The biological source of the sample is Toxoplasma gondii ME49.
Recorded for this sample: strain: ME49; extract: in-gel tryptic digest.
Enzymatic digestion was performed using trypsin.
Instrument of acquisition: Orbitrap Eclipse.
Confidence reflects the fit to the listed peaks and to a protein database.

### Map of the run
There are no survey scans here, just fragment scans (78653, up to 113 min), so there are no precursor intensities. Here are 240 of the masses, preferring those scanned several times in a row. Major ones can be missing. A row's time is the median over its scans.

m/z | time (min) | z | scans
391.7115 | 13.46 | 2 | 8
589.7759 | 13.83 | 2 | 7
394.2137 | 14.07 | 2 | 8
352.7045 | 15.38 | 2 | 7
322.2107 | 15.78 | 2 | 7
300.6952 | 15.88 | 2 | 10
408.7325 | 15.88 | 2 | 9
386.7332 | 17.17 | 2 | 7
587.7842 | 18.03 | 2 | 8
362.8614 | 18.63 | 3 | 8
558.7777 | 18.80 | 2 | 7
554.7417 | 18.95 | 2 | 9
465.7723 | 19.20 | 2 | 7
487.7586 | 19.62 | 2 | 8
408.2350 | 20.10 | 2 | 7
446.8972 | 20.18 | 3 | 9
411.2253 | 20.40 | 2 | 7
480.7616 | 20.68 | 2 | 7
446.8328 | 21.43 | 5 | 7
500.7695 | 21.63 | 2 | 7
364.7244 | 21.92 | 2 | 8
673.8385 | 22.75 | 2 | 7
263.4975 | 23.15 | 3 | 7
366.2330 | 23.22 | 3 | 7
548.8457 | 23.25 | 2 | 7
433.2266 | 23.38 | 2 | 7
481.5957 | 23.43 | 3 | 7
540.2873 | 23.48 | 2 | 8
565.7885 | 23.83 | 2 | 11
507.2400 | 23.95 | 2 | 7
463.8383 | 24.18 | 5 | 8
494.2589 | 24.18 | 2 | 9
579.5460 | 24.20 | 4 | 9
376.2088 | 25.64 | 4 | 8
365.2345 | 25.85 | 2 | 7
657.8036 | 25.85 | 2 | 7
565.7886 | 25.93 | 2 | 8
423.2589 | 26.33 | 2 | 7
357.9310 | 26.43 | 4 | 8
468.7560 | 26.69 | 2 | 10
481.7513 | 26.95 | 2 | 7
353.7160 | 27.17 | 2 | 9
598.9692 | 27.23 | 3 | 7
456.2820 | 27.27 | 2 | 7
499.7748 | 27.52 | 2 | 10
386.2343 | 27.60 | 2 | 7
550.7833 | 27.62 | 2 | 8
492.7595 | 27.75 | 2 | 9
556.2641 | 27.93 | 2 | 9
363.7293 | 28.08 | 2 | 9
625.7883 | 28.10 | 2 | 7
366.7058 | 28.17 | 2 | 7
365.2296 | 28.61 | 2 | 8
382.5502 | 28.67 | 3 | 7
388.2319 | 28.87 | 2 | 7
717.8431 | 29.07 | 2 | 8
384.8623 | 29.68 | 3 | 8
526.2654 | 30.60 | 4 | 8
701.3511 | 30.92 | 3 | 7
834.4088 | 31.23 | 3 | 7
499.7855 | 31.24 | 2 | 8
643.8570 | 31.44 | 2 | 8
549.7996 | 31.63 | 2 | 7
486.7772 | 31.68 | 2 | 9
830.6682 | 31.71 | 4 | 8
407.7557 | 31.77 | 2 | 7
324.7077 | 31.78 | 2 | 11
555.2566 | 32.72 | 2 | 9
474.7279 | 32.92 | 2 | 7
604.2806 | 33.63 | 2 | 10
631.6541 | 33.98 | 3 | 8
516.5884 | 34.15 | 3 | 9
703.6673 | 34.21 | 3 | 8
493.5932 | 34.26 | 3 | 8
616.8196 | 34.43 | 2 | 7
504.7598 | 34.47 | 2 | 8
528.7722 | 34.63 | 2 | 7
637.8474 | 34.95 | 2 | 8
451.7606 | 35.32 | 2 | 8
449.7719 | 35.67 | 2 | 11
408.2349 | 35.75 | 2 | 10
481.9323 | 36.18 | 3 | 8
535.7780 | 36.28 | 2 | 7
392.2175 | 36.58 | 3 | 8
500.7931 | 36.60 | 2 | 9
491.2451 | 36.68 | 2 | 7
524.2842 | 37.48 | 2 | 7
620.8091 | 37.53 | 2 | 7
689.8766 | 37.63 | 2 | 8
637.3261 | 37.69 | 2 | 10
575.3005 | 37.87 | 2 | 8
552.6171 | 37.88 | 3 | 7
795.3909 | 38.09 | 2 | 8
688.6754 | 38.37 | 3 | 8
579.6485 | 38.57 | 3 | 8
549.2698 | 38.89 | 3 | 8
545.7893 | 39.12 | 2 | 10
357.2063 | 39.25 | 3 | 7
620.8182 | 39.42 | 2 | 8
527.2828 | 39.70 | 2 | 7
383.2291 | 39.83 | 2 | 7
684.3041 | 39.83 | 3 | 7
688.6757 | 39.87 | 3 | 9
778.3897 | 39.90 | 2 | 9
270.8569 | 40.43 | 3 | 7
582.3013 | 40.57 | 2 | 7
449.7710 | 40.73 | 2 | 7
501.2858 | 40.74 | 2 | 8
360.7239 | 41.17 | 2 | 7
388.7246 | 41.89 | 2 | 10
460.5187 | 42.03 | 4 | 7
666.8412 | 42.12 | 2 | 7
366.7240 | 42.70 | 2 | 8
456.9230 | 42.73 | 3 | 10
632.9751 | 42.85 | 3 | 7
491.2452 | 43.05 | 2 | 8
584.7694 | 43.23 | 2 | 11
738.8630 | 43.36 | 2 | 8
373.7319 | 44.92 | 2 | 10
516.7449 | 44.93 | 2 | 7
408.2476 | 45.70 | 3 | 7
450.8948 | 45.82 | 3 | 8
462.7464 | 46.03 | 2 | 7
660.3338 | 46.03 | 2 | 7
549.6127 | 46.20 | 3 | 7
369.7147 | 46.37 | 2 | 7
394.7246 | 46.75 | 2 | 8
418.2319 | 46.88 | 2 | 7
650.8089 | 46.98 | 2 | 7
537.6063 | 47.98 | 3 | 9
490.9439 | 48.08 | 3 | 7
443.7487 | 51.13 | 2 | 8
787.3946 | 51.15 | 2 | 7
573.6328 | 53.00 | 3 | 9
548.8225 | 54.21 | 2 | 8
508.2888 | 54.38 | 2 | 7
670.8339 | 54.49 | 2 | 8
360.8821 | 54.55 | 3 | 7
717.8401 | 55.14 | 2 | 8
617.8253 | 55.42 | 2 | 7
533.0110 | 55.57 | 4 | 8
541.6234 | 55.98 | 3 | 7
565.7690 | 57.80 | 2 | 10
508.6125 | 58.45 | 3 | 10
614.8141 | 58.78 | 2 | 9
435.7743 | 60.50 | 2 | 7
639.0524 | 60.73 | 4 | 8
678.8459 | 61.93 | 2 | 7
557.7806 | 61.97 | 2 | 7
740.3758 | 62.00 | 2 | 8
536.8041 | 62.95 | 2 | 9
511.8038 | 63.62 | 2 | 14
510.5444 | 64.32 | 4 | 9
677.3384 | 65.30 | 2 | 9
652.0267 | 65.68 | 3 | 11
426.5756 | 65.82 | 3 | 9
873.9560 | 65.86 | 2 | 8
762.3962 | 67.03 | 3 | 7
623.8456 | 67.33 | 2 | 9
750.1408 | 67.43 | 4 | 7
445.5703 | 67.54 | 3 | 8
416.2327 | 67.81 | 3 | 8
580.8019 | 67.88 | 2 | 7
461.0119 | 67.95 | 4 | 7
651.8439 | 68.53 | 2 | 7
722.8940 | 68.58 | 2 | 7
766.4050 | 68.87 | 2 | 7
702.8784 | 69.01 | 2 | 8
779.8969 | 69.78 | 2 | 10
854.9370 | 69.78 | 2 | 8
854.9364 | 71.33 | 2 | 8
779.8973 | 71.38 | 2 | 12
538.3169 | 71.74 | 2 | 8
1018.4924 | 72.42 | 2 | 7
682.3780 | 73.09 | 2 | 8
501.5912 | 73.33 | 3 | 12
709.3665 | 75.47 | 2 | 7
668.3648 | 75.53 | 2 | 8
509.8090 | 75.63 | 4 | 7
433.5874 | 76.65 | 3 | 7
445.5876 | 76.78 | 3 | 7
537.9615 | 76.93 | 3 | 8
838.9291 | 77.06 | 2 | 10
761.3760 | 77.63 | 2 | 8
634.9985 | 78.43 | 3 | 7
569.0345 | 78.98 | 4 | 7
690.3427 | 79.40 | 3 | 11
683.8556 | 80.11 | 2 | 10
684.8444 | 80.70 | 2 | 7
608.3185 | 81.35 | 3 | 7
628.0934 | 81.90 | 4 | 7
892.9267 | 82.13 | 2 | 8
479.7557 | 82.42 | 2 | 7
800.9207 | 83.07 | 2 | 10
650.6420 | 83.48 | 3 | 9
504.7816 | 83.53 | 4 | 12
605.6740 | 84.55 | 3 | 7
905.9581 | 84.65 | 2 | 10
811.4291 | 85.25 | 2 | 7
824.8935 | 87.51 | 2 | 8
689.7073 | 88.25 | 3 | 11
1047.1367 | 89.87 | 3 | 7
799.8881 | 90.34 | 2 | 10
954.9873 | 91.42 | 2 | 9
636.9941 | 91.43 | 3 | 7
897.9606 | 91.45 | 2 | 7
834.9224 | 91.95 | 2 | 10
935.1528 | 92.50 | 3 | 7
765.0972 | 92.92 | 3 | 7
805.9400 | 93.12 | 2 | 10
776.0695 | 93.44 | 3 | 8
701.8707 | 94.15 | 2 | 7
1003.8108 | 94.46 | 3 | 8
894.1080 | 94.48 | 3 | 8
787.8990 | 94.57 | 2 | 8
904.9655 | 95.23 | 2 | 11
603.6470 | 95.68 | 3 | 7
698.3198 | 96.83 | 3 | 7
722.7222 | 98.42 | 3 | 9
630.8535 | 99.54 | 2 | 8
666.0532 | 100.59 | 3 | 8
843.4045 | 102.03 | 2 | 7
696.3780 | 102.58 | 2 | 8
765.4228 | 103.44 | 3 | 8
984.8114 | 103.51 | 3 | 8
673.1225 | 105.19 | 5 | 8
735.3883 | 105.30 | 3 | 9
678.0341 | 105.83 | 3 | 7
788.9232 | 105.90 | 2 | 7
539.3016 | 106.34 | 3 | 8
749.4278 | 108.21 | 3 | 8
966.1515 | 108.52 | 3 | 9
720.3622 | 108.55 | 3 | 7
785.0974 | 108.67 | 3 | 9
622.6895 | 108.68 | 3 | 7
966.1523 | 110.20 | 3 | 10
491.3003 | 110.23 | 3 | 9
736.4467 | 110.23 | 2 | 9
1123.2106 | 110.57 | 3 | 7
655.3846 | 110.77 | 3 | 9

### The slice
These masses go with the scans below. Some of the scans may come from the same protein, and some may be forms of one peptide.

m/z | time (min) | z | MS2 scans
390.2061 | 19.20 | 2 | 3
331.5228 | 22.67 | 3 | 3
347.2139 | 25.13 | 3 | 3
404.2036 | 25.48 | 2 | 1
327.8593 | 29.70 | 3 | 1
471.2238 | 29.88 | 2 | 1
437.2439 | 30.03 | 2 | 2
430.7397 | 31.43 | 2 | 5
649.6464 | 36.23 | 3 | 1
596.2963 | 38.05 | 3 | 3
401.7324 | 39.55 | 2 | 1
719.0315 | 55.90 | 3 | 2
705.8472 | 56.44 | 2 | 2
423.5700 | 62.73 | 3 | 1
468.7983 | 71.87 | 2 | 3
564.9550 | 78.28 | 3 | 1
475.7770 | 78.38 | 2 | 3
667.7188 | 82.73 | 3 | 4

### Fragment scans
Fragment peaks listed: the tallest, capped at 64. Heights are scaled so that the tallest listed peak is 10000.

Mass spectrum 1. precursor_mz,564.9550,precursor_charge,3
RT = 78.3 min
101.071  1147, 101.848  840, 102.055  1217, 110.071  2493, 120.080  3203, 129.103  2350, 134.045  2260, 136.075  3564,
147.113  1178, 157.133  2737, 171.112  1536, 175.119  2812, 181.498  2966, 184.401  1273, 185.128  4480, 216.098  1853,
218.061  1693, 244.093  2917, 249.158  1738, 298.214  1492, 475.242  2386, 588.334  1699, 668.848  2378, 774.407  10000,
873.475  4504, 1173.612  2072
Fragment annotation: immonium E 102.055, immonium H 110.071, immonium Y 136.075, y1+ 175.119, a2+ 216.098, b2+ 244.093, y3+ 475.242, y4+ 588.334, y10++ 668.848, y5+ 774.407, y6+ 873.475, y9+ 1173.612
Best match: NELYSNVVWLYHR, 0.99

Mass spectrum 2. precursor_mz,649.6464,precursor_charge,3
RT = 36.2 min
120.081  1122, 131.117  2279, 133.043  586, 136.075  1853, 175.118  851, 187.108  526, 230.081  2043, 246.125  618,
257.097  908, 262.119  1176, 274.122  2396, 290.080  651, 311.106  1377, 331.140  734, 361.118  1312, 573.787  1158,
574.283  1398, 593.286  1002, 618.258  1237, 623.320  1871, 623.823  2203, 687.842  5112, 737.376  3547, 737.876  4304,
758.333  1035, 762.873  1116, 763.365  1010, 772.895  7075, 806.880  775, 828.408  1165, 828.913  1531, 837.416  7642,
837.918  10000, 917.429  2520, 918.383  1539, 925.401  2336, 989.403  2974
Fragment annotation: immonium C(cam) 133.043, y1+ 175.118, internal-VS 187.108, a2+ 246.125, b2+ 274.122, internal-C[Carbamidomethyl]E 290.080, internal-C[Carbamidomethyl]EA 361.118, y12++ 573.787, y13++ 623.320, y13++ 13C 623.823, y14++ 687.842, y15++ 737.376, y15++ 13C 737.876, y16++ 772.895, y17-H2O++ 828.408, y17-H2O++ 13C 828.913, y17++ 837.416, y17++ 13C 837.918, y18++ 917.429
Best match: LC[Carbamidomethyl]EAVEVSGEAVGSGGNRR, 0.90

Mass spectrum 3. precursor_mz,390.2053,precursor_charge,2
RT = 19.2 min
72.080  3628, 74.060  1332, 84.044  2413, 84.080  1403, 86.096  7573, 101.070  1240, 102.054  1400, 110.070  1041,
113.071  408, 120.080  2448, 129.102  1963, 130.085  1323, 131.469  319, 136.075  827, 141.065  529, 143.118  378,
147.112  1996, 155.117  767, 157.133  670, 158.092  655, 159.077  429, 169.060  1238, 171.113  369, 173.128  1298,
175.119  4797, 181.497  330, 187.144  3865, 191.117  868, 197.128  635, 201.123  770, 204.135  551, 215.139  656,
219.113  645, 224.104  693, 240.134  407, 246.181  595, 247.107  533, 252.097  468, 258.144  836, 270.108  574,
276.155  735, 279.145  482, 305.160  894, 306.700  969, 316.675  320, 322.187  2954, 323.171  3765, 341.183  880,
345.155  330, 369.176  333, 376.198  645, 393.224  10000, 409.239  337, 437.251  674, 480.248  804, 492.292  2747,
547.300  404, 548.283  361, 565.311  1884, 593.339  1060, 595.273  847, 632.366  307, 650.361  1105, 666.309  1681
Fragment annotation: immonium V 72.080, immonium T 74.060, immonium E-H2O 84.044, a1+ 102.054, immonium F 120.080, internal-VA-CO 143.118, y1-NH3+ 158.092, a2+ 159.077, b2-H2O+ 169.060, internal-VA 171.113, internal-TV-CO 173.128, y1+ 175.119, internal-AF-CO 191.117, internal-TV 201.123, internal-AF 219.113, internal-GTV-H2O 240.134, internal-GTV 258.144, b3-H2O+ 270.108, y2-NH3+ 305.160, y6-H2O++ 316.675, y2+ 322.187, b4-H2O+ 369.176, y3-NH3+ 376.198, y3+ 393.224, y4+ 492.292, y5+ 593.339, y6+ 650.361
Best match: EGTVAFR, 0.99

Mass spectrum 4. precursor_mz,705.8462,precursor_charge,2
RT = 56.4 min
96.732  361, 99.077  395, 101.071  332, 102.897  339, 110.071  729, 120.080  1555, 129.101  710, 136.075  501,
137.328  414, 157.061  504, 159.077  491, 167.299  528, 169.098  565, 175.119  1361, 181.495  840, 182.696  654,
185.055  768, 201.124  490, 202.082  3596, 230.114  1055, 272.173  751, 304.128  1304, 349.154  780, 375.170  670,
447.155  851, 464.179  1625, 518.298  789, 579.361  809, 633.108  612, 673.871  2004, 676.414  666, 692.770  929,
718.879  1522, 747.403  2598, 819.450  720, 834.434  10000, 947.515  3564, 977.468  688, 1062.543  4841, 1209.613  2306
Fragment annotation: immonium Q 101.071, immonium F 120.080, y1+ 175.119, b2-NH3+ 185.055, internal-IS 201.124, b2+ 202.082, internal-TQ 230.114, b3+ 349.154, b4-NH3+ 447.155, b4+ 464.179, y4+ 518.298, y6+ 747.403, y7+ 834.434, y8+ 947.515, y9+ 1062.543, y10+ 1209.613
Best match: SNFDISTQTIER, 0.99

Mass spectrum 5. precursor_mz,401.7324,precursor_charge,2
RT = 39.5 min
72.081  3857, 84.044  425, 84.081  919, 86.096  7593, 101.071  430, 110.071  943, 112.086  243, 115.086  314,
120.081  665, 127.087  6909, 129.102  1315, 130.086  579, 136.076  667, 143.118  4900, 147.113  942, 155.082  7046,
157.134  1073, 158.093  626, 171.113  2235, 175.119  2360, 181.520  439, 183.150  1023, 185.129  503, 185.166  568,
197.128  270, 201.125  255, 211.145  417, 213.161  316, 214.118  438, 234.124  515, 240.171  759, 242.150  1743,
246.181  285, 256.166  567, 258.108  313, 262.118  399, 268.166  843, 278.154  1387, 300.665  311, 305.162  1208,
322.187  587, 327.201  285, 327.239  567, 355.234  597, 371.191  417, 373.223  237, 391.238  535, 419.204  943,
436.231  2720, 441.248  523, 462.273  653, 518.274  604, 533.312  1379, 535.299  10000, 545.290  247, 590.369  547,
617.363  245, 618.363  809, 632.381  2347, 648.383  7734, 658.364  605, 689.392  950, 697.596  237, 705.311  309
Fragment annotation: immonium V 72.081, immonium L/I 86.096, immonium R-NH3 112.086, immonium F 120.081, a2+ 127.087, b2+ 155.082, y1-NH3+ 158.093, y1+ 175.119, internal-PI-CO 183.150, internal-IV-CO 185.166, internal-PI 211.145, internal-IV 213.161, internal-VN 214.118, internal-NF-CO 234.124, a3+ 240.171, internal-NF 262.118, b3+ 268.166, y2-NH3+ 305.162, y2+ 322.187, internal-IVN 327.201, y6++ 373.223, y3-NH3+ 419.204, y3+ 436.231, y4-NH3+ 518.274, y4+ 535.299, y5+ 648.383
Best match: GPIVNFR, 0.99

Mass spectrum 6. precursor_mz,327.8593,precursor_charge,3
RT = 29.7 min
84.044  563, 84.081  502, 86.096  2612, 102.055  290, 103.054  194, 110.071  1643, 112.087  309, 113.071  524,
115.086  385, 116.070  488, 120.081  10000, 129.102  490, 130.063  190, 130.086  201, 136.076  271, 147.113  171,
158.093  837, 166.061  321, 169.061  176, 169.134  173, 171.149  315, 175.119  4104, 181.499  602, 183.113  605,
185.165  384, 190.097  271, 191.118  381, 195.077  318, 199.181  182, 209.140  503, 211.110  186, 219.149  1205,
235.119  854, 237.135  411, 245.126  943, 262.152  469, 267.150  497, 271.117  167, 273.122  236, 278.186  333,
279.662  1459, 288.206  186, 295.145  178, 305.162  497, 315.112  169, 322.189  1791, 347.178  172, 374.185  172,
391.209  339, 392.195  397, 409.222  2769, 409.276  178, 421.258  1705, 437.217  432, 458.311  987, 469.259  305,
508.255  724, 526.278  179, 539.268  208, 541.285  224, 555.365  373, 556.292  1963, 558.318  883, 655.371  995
Fragment annotation: immonium L/I 86.096, immonium H 110.071, immonium R-NH3 112.087, immonium F 120.081, y1-NH3+ 158.093, y1+ 175.119, a2+ 185.165, internal-HV-CO 209.140, internal-PH 235.119, internal-HV 237.135, y4++ 279.662, y2-NH3+ 305.162, y2+ 322.189, y3+ 421.258, y4-NH3+ 541.285, y4+ 558.318, y5+ 655.371
Best match: VLNPHVFR, 0.99

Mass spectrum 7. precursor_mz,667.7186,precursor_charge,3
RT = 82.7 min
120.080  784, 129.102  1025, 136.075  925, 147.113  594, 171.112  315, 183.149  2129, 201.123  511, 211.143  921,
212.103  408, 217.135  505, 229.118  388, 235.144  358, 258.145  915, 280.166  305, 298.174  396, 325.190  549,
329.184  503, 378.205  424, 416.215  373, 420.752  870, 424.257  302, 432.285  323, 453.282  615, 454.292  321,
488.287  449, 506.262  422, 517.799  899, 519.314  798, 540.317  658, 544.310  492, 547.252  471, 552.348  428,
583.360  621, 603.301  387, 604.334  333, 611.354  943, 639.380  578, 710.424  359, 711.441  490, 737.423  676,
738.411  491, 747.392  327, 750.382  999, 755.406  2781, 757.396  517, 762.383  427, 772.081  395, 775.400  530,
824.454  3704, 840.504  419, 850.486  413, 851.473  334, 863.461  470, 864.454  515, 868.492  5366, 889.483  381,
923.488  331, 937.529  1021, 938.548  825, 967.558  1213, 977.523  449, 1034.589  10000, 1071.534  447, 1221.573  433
Fragment annotation: immonium F 120.080, y1-H2O+ 129.102, y1+ 147.113, internal-GL 171.112, internal-PI-CO 183.149, internal-IS 201.123, internal-PI 211.143, internal-PN 212.103, b3+ 258.145, internal-PIS-H2O 280.166, internal-PIS 298.174, internal-PNI 325.190, b4+ 329.184, b8++ 378.205, b5+ 416.215, internal-PNIV 424.257, y4+ 432.285, internal-KPNI 453.282, y10++ 517.799, y5+ 519.314, b6+ 544.310, y7+ 737.423, b8+ 755.406, y8+ 824.454, b9-H2O+ 850.486, b9+ 868.492, y9+ 937.529, b10+ 967.558, y10+ 1034.589
Best match: SGLASKPNIVPISAFSTALK, 0.99
Probably co-isolated: IDENLFDDVVR/2 at m/z 667.83, with b2+ 229.118, y4+ 488.287, y6+ 750.382, y7+ 863.461, y10+ 1221.573

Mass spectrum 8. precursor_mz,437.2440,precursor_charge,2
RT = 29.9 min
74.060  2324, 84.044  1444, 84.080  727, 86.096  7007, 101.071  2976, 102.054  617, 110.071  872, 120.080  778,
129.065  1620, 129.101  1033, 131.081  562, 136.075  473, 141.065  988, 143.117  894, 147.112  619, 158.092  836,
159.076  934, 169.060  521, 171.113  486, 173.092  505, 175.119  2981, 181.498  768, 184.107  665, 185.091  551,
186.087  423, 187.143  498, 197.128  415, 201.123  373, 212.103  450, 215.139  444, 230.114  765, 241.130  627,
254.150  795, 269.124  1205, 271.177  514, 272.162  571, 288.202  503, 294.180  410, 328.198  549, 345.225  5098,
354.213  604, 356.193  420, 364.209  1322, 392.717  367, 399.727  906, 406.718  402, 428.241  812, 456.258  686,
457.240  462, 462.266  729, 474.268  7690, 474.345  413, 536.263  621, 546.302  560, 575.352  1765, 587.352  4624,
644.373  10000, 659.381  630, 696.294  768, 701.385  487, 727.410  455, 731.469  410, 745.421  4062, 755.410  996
Fragment annotation: immonium T 74.060, immonium E-H2O 84.044, immonium L/I 86.096, a2+ 101.071, immonium E 102.054, b2+ 129.065, internal-TG-CO 131.081, internal-TG-H2O 141.065, internal-GL-CO 143.117, y1-NH3+ 158.092, internal-TG 159.076, internal-GL 171.113, internal-AT 173.092, y1+ 175.119, b3-H2O+ 212.103, b3+ 230.114, internal-TGL-H2O 254.150, b4-H2O+ 269.124, y2-NH3+ 271.177, internal-TGL 272.162, y2+ 288.202, y5++ 294.180, y3-NH3+ 328.198, y3+ 345.225, y7-H2O++ 364.209, y8-H2O++ 399.727, precursor-H2O++ 428.241, y4-H2O+ 456.258, y4-NH3+ 457.240, y4+ 474.268, y5+ 587.352, y6+ 644.373, y7-H2O+ 727.410, y7+ 745.421
Best match: GATGLEGLR, 0.99

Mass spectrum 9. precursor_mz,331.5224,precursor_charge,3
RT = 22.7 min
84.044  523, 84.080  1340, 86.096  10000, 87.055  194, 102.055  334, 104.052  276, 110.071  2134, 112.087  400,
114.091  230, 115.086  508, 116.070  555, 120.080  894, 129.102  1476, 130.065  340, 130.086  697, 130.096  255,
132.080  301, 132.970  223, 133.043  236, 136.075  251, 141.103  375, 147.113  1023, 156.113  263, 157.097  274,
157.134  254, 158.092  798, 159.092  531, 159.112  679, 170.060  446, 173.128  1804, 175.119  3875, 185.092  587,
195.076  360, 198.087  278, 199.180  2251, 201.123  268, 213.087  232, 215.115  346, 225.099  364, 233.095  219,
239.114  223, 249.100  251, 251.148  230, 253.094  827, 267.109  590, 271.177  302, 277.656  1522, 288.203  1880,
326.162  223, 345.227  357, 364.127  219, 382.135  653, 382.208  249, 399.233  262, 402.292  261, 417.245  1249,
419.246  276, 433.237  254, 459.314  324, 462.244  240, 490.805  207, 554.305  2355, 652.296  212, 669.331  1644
Fragment annotation: immonium E-H2O 84.044, immonium L/I 86.096, immonium E 102.055, immonium H 110.071, immonium R-NH3 112.087, y1-NH3+ 158.092, y1+ 175.119, internal-PD-CO 185.092, a2+ 199.180, internal-PD 213.087, internal-DH-CO 225.099, internal-HE-CO 239.114, internal-HE-H2O 249.100, internal-DH 253.094, internal-HE 267.109, y2-NH3+ 271.177, y4++ 277.656, y2+ 288.203, y5-H2O++ 326.162, internal-DHE-H2O 364.127, internal-DHE 382.135, y3-H2O+ 399.233, y3+ 417.245, y4+ 554.305, y5+ 669.331
Best match: LIPDHEIR, 0.99

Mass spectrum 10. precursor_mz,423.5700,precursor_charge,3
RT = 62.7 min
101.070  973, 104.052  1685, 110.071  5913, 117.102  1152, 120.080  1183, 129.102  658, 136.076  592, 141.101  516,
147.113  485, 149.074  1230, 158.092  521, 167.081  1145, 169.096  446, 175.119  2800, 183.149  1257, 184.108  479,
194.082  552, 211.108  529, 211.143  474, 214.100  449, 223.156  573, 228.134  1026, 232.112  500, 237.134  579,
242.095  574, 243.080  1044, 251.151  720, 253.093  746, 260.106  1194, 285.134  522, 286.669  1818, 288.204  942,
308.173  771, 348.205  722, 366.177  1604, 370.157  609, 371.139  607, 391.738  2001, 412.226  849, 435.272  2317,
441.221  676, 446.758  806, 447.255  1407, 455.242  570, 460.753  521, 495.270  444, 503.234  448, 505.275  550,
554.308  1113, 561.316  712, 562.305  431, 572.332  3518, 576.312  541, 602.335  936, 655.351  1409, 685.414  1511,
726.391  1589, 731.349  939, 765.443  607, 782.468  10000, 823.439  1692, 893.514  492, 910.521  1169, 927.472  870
Fragment annotation: immonium Q 101.070, immonium M 104.052, immonium H 110.071, immonium F 120.080, y1-NH3+ 158.092, y1+ 175.119, internal-PL-CO 183.149, b2-NH3+ 211.108, internal-PL 211.143, internal-LH-CO 223.156, b2+ 228.134, internal-QM-CO 232.112, internal-LH 251.151, internal-QM 260.106, internal-HF 285.134, y4++ 286.669, y2+ 288.204, internal-PLH 348.205, y6++ 391.738, y3+ 435.272, y7-NH3++ 447.255, internal-PLHF 495.270, y4+ 572.332, y5+ 685.414, y6-NH3+ 765.443, y6+ 782.468, y7+ 910.521
Best match: VQMQPLHFLR, 0.99

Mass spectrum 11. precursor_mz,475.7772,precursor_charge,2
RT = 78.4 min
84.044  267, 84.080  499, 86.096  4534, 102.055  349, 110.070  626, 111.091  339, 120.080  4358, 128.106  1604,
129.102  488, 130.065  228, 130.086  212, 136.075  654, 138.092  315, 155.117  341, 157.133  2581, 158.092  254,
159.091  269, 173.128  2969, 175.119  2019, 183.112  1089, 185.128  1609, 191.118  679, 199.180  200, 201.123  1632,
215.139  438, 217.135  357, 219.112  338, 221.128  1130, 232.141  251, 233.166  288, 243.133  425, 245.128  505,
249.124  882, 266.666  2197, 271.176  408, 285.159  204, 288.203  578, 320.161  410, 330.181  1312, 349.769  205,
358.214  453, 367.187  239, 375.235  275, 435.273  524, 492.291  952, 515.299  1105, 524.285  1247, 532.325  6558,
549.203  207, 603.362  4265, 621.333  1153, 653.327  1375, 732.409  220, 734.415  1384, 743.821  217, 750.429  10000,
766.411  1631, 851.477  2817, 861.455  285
Fragment annotation: immonium L/I 86.096, immonium F 120.080, y1-NH3+ 158.092, a2+ 173.128, y1+ 175.119, b2-H2O+ 183.112, internal-FA-CO 191.118, b2+ 201.123, internal-PF-CO 217.135, internal-FA 219.112, internal-TF-CO 221.128, internal-PF 245.128, internal-TF 249.124, y4++ 266.666, y2-NH3+ 271.176, y2+ 288.203, internal-TFA 320.161, b3-H2O+ 330.181, internal-PFL 358.214, y3+ 435.273, y4-NH3+ 515.299, y4+ 532.325, y5+ 603.362, y6+ 750.429, y7+ 851.477
Best match: VTFAPFLR, 0.99

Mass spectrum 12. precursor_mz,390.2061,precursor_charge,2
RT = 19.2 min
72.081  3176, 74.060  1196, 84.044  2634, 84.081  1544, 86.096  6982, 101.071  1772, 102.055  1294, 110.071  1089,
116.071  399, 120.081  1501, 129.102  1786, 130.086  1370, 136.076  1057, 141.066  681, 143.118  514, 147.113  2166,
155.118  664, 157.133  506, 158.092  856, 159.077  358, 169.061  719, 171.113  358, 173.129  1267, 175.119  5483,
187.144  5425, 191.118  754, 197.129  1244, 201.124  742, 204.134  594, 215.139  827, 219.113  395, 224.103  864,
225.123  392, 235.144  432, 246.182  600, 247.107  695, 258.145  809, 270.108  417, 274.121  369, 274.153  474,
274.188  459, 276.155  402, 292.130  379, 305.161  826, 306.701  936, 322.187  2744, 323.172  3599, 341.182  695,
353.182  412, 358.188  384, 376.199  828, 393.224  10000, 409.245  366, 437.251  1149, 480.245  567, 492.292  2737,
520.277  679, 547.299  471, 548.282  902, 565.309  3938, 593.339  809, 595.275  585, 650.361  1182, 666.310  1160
The same precursor as scan 3 and at about the same time. Recurring here: scan 3's y1+, y2+, y3+, y4+, y5+ and y6+.
Fragment annotation: immonium V 72.081, immonium T 74.060, immonium E-H2O 84.044, a1+ 102.055, immonium F 120.081, y1-NH3+ 158.092, a2+ 159.077, b2-H2O+ 169.061, y1+ 175.119, internal-GTV 258.145, b3-H2O+ 270.108, y2-NH3+ 305.161, y2+ 322.187, y3-NH3+ 376.199, y3+ 393.224, y4+ 492.292, y5+ 593.339, y6+ 650.361
Best match: EGTVAFR, 0.99

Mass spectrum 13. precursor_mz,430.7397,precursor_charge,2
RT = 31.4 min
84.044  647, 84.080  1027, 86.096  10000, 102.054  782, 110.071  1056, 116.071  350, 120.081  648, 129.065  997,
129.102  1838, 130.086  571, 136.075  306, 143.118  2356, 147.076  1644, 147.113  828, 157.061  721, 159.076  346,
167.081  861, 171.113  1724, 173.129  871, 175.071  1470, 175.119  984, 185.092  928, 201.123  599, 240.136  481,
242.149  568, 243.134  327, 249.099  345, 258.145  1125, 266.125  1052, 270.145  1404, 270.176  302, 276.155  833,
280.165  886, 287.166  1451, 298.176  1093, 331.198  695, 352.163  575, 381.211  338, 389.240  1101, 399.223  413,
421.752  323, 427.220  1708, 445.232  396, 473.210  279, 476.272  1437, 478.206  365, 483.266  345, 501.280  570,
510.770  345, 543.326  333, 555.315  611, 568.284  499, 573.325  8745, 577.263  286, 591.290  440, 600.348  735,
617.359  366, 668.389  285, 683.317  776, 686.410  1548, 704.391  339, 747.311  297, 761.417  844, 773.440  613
Fragment annotation: immonium E-H2O 84.044, immonium K-NH3 84.080, immonium L/I 86.096, immonium E 102.054, y1-H2O+ 129.102, y1-NH3+ 130.086, a2+ 147.076, y1+ 147.113, b2-H2O+ 157.061, internal-PS-H2O 167.081, internal-SL-CO 173.129, b2+ 175.071, internal-PS 185.092, internal-SL 201.123, internal-LE 243.134, y2-H2O+ 258.145, b3-H2O+ 270.145, y2+ 276.155, internal-SLP-H2O 280.165, y5++ 287.166, internal-SLP 298.176, y3+ 389.240, internal-PSLE 427.220, y4+ 476.272, y5-H2O+ 555.315, y5+ 573.325, y6+ 686.410, y7+ 773.440
Best match: SSLPSLEK, 0.99

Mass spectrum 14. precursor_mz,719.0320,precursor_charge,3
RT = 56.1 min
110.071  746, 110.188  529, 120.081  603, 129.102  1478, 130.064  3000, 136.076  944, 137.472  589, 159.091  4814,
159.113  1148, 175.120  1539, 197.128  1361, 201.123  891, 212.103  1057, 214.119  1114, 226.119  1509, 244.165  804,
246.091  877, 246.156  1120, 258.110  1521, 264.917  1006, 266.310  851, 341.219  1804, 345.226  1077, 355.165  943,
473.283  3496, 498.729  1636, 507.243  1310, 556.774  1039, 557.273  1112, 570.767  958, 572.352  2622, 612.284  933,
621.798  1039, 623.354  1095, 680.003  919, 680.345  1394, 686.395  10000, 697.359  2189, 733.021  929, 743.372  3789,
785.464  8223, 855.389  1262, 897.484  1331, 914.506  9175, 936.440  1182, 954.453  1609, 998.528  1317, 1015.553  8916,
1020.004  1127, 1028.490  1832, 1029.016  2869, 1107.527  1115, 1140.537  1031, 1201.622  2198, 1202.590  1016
Fragment annotation: immonium W 159.091, y1+ 175.120, b2+ 197.128, internal-VN 214.119, internal-PQ 226.119, y2+ 246.156, internal-QE 258.110, y3+ 345.226, y4+ 473.283, b9++ 570.767, y5+ 572.352, b10-H2O++ 612.284, y6+ 686.395, b6+ 697.359, y7+ 785.464, y8-NH3+ 897.484, y8+ 914.506, b8-H2O+ 936.440, b8+ 954.453, y9-NH3+ 998.528, y9+ 1015.553, y17-NH3++ 1020.004, b9+ 1140.537, y10+ 1201.622
Best match: VPQEKDEQWTEVNVQVAR, 0.99

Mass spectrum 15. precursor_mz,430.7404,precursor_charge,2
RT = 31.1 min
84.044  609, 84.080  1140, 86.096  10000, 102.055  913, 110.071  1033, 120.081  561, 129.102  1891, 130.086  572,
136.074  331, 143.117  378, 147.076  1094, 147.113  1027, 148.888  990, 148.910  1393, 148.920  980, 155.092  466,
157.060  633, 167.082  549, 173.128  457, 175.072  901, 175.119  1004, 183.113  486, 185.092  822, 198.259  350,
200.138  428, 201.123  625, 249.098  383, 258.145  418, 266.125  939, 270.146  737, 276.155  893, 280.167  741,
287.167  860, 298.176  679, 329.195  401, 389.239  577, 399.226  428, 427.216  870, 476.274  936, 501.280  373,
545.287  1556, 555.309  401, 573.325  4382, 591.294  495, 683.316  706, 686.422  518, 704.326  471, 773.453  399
Same precursor as scan 13 and at about the same time. The peaks in common include scan 13's y1+, y2+, y3+, y4+, y5+, y5++, y6+ and y7+.
Fragment annotation: immonium E-H2O 84.044, immonium K-NH3 84.080, immonium L/I 86.096, immonium E 102.055, y1-H2O+ 129.102, y1-NH3+ 130.086, a2+ 147.076, y1+ 147.113, b2-H2O+ 157.060, internal-PS-H2O 167.082, internal-SL-CO 173.128, b2+ 175.072, internal-SL-H2O 183.113, internal-PS 185.092, internal-SL 201.123, y2-H2O+ 258.145, b3-H2O+ 270.146, y2+ 276.155, internal-SLP-H2O 280.167, y5++ 287.167, internal-SLP 298.176, y3+ 389.239, internal-PSLE 427.216, y4+ 476.274, y5-H2O+ 555.309, y5+ 573.325, y6+ 686.422, y7+ 773.453
Best match: SSLPSLEK, 0.99

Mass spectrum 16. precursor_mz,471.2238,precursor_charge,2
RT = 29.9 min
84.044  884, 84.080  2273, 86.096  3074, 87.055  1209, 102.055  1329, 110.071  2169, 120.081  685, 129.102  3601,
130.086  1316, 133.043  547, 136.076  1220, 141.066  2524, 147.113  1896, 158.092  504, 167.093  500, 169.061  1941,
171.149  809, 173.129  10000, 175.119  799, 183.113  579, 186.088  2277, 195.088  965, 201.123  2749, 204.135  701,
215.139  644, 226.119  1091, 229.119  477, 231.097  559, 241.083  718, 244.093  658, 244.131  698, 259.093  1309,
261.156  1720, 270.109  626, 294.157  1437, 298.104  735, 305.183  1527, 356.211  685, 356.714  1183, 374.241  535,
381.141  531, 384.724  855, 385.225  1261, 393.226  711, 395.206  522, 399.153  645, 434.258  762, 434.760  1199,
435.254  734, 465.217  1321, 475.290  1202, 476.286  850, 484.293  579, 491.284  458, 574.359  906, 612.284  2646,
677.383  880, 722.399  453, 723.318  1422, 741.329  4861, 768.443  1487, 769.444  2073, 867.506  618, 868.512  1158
Fragment annotation: immonium E-H2O 84.044, immonium K-NH3 84.080, immonium L/I 86.096, immonium E 102.055, immonium F 120.081, y1-H2O+ 129.102, y1-NH3+ 130.086, immonium C(cam) 133.043, y1+ 147.113, a2+ 173.129, b2-H2O+ 183.113, b2+ 201.123, y2+ 204.135, y3+ 305.183, y4+ 465.217, y5+ 612.284, y6-H2O+ 723.318, y6+ 741.329
Best match: SLEFC[Carbamidomethyl]TGK, 0.99

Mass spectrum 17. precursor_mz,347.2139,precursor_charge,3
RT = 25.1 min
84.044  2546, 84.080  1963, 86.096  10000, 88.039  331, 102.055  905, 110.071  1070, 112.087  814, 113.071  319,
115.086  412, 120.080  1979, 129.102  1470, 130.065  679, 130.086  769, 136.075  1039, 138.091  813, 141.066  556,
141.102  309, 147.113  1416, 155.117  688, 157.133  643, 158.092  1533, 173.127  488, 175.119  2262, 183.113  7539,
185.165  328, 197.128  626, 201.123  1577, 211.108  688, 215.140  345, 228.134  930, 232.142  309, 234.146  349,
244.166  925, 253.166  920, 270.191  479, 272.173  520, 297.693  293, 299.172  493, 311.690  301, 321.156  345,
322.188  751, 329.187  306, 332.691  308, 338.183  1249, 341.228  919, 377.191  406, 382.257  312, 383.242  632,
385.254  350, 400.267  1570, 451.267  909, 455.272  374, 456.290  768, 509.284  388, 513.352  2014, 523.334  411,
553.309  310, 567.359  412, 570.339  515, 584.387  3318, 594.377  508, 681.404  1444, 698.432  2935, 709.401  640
Fragment annotation: immonium E-H2O 84.044, immonium K-NH3 84.080, immonium L/I 86.096, a1+ 102.055, immonium R-NH3 112.087, y1-H2O+ 129.102, y1-NH3+ 130.086, y1+ 147.113, a2+ 201.123, b2-H2O+ 211.108, y2+ 244.166, internal-LNA 299.172, internal-AIR 341.228, y3-H2O+ 382.257, y3-NH3+ 383.242, y3+ 400.267, internal-NAIR 455.272, y4+ 513.352, y5-NH3+ 567.359, y5+ 584.387, y6-NH3+ 681.404, y6+ 698.432
Best match: EVLNAIRPK, 0.99

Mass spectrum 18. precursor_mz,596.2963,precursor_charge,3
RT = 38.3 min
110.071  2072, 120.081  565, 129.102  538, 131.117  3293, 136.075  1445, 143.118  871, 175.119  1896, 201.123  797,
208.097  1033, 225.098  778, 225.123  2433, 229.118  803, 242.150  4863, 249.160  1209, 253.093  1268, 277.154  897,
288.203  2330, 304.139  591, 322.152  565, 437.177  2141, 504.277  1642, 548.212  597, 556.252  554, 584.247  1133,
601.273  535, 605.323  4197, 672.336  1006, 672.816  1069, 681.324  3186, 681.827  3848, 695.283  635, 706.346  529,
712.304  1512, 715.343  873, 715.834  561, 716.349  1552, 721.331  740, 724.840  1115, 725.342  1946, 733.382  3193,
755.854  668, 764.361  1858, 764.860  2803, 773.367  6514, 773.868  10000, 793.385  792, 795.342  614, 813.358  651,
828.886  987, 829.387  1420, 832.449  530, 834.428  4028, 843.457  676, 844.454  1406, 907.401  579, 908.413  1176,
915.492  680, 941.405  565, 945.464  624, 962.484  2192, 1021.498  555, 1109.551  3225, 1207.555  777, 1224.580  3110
Fragment annotation: immonium H 110.071, immonium F 120.081, y1+ 175.119, internal-SH 225.098, b2-NH3+ 225.123, b2+ 242.150, internal-HD 253.093, y2+ 288.203, internal-PSH-H2O 304.139, internal-PSH 322.152, internal-PSHD 437.177, y4+ 504.277, internal-PSHDF 584.247, y5+ 605.323, y11-NH3++ 672.816, y11++ 681.324, y11++ 13C 681.827, internal-PSHDFQ 712.304, y12-H2O++ 715.834, y6-NH3+ 716.349, y12++ 724.840, y12++ 13C 725.342, y6+ 733.382, y13-H2O++ 764.361, y13-NH3++ 764.860, y13++ 773.367, y13++ 13C 773.868, y14-NH3++ 828.886, y14-NH3++ 13C 829.387, y7+ 834.428, y8-NH3+ 945.464, y8+ 962.484, y9+ 1109.551, y10-NH3+ 1207.555, y10+ 1224.580
Best match: IQPSHDFQTQTSELR, 0.99

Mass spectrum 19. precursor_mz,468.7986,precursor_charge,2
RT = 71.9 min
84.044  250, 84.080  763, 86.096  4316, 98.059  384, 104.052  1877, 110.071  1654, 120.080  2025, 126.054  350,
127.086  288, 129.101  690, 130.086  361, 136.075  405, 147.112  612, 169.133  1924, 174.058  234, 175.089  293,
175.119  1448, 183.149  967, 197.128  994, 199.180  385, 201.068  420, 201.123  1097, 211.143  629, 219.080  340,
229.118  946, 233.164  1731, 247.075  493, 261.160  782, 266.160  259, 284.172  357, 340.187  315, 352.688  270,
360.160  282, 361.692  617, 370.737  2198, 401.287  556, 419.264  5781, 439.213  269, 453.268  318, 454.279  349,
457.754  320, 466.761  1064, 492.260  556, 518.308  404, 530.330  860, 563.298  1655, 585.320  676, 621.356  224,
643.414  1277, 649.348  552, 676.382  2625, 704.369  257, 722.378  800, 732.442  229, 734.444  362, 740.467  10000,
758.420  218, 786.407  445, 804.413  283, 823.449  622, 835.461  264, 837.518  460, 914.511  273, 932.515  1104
Fragment annotation: immonium E-H2O 84.044, immonium L/I 86.096, a2+ 169.133, y1+ 175.119, internal-PL-CO 183.149, b2+ 197.128, internal-PL 211.143, internal-PLE 340.187, y6++ 370.737, y3+ 401.287, y7++ 419.264, internal-PLEL 453.268, y4+ 530.330, y5+ 643.414, y6+ 740.467, y7+ 837.518
Best match: VPPLELLR, 0.99

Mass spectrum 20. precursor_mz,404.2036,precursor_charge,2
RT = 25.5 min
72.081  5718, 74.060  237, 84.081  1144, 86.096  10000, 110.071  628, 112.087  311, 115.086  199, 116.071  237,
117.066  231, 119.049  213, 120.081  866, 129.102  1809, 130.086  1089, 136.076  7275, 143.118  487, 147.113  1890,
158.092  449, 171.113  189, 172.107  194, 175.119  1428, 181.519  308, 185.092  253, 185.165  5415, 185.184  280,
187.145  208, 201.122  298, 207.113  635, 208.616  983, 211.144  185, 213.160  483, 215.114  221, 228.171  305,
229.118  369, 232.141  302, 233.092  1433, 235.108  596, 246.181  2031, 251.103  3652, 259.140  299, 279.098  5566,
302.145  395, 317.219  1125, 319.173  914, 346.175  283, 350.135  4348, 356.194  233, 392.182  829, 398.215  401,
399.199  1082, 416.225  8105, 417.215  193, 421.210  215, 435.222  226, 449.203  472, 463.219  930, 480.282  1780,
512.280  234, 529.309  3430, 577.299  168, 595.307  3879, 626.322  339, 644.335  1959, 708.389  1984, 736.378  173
Fragment annotation: immonium L/I 86.096, immonium R-NH3 112.087, immonium Y 136.076, y1-NH3+ 158.092, y1+ 175.119, internal-PS 185.092, internal-DL-CO 201.122, y4++ 208.616, internal-LP 211.144, y2-NH3+ 215.114, internal-DL 229.118, y2+ 232.141, a2+ 251.103, b2+ 279.098, y3-NH3+ 302.145, y3+ 319.173, b3+ 392.182, y4-H2O+ 398.215, y4-NH3+ 399.199, y4+ 416.225, y5-NH3+ 512.280, y5+ 529.309, y6-H2O+ 626.322, y6+ 644.335
Best match: YDLPSGR, 0.99

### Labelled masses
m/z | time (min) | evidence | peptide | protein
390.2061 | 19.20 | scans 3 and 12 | EGTVAFR | Transmembrane protein (S8EWW9)
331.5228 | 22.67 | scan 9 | LIPDHEIR | PCI domain-containing protein (A0A125YMP5)
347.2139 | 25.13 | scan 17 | EVLNAIRPK | PCI domain-containing protein (A0A125YMP5)
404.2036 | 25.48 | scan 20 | YDLPSGR | Transmembrane protein (S8EWW9)
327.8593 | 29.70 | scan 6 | VLNPHVFR | Transmembrane protein (S8GSD7)
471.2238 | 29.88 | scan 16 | SLEFC[Carbamidomethyl]TGK | Transmembrane protein (S8EWW9)
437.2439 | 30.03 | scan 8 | GATGLEGLR | Transmembrane protein (S8EWW9)
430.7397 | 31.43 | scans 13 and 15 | SSLPSLEK | Transmembrane protein (S8EWW9)
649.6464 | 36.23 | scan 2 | LC[Carbamidomethyl]EAVEVSGEAVGSGGNRR | Transmembrane protein (S8EWW9)
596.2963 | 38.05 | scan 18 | IQPSHDFQTQTSELR | Transmembrane protein (S8EWW9)
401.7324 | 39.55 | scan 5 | GPIVNFR | PCI domain-containing protein (A0A125YMP5)
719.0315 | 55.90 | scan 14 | VPQEKDEQWTEVNVQVAR | Transmembrane protein (S8EWW9)
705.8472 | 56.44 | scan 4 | SNFDISTQTIER | Exosome component 2, putative (S8G5N6)
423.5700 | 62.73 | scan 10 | VQMQPLHFLR | Transmembrane protein (S8EWW9)
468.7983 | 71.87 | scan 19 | VPPLELLR | PCI domain-containing protein (A0A125YMP5)
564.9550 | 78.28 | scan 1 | NELYSNVVWLYHR | Transmembrane protein (S8GSD7)
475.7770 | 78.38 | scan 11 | VTFAPFLR | Transmembrane protein (S8EWW9)
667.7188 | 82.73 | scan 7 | SGLASKPNIVPISAFSTALK | PCI domain-containing protein (A0A125YMP5)

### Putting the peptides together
- Scans 1 and 6: 2 peptides of Transmembrane protein (TGME49_319640, S8GSD7). These scans cover residues 183-190 and 352-364 of its 915 residues.
- Scans 2, 3, 8, 10, 11, 12, 13, 14, 15, 16, 18 and 20: 10 peptides of Transmembrane protein (TGME49_289360, S8EWW9). These scans cover residues 69-77, 112-127, 137-155, 162-168, 214-228, 234-251, 273-280, 302-311 and 340-346 of its 351 residues.
- Scans 5, 7, 9, 17 and 19: 5 peptides of PCI domain-containing protein (TGME49_264060, A0A125YMP5). These scans cover residues 71-78, 202-210, 264-270, 322-329 and 393-412 of its 465 residues.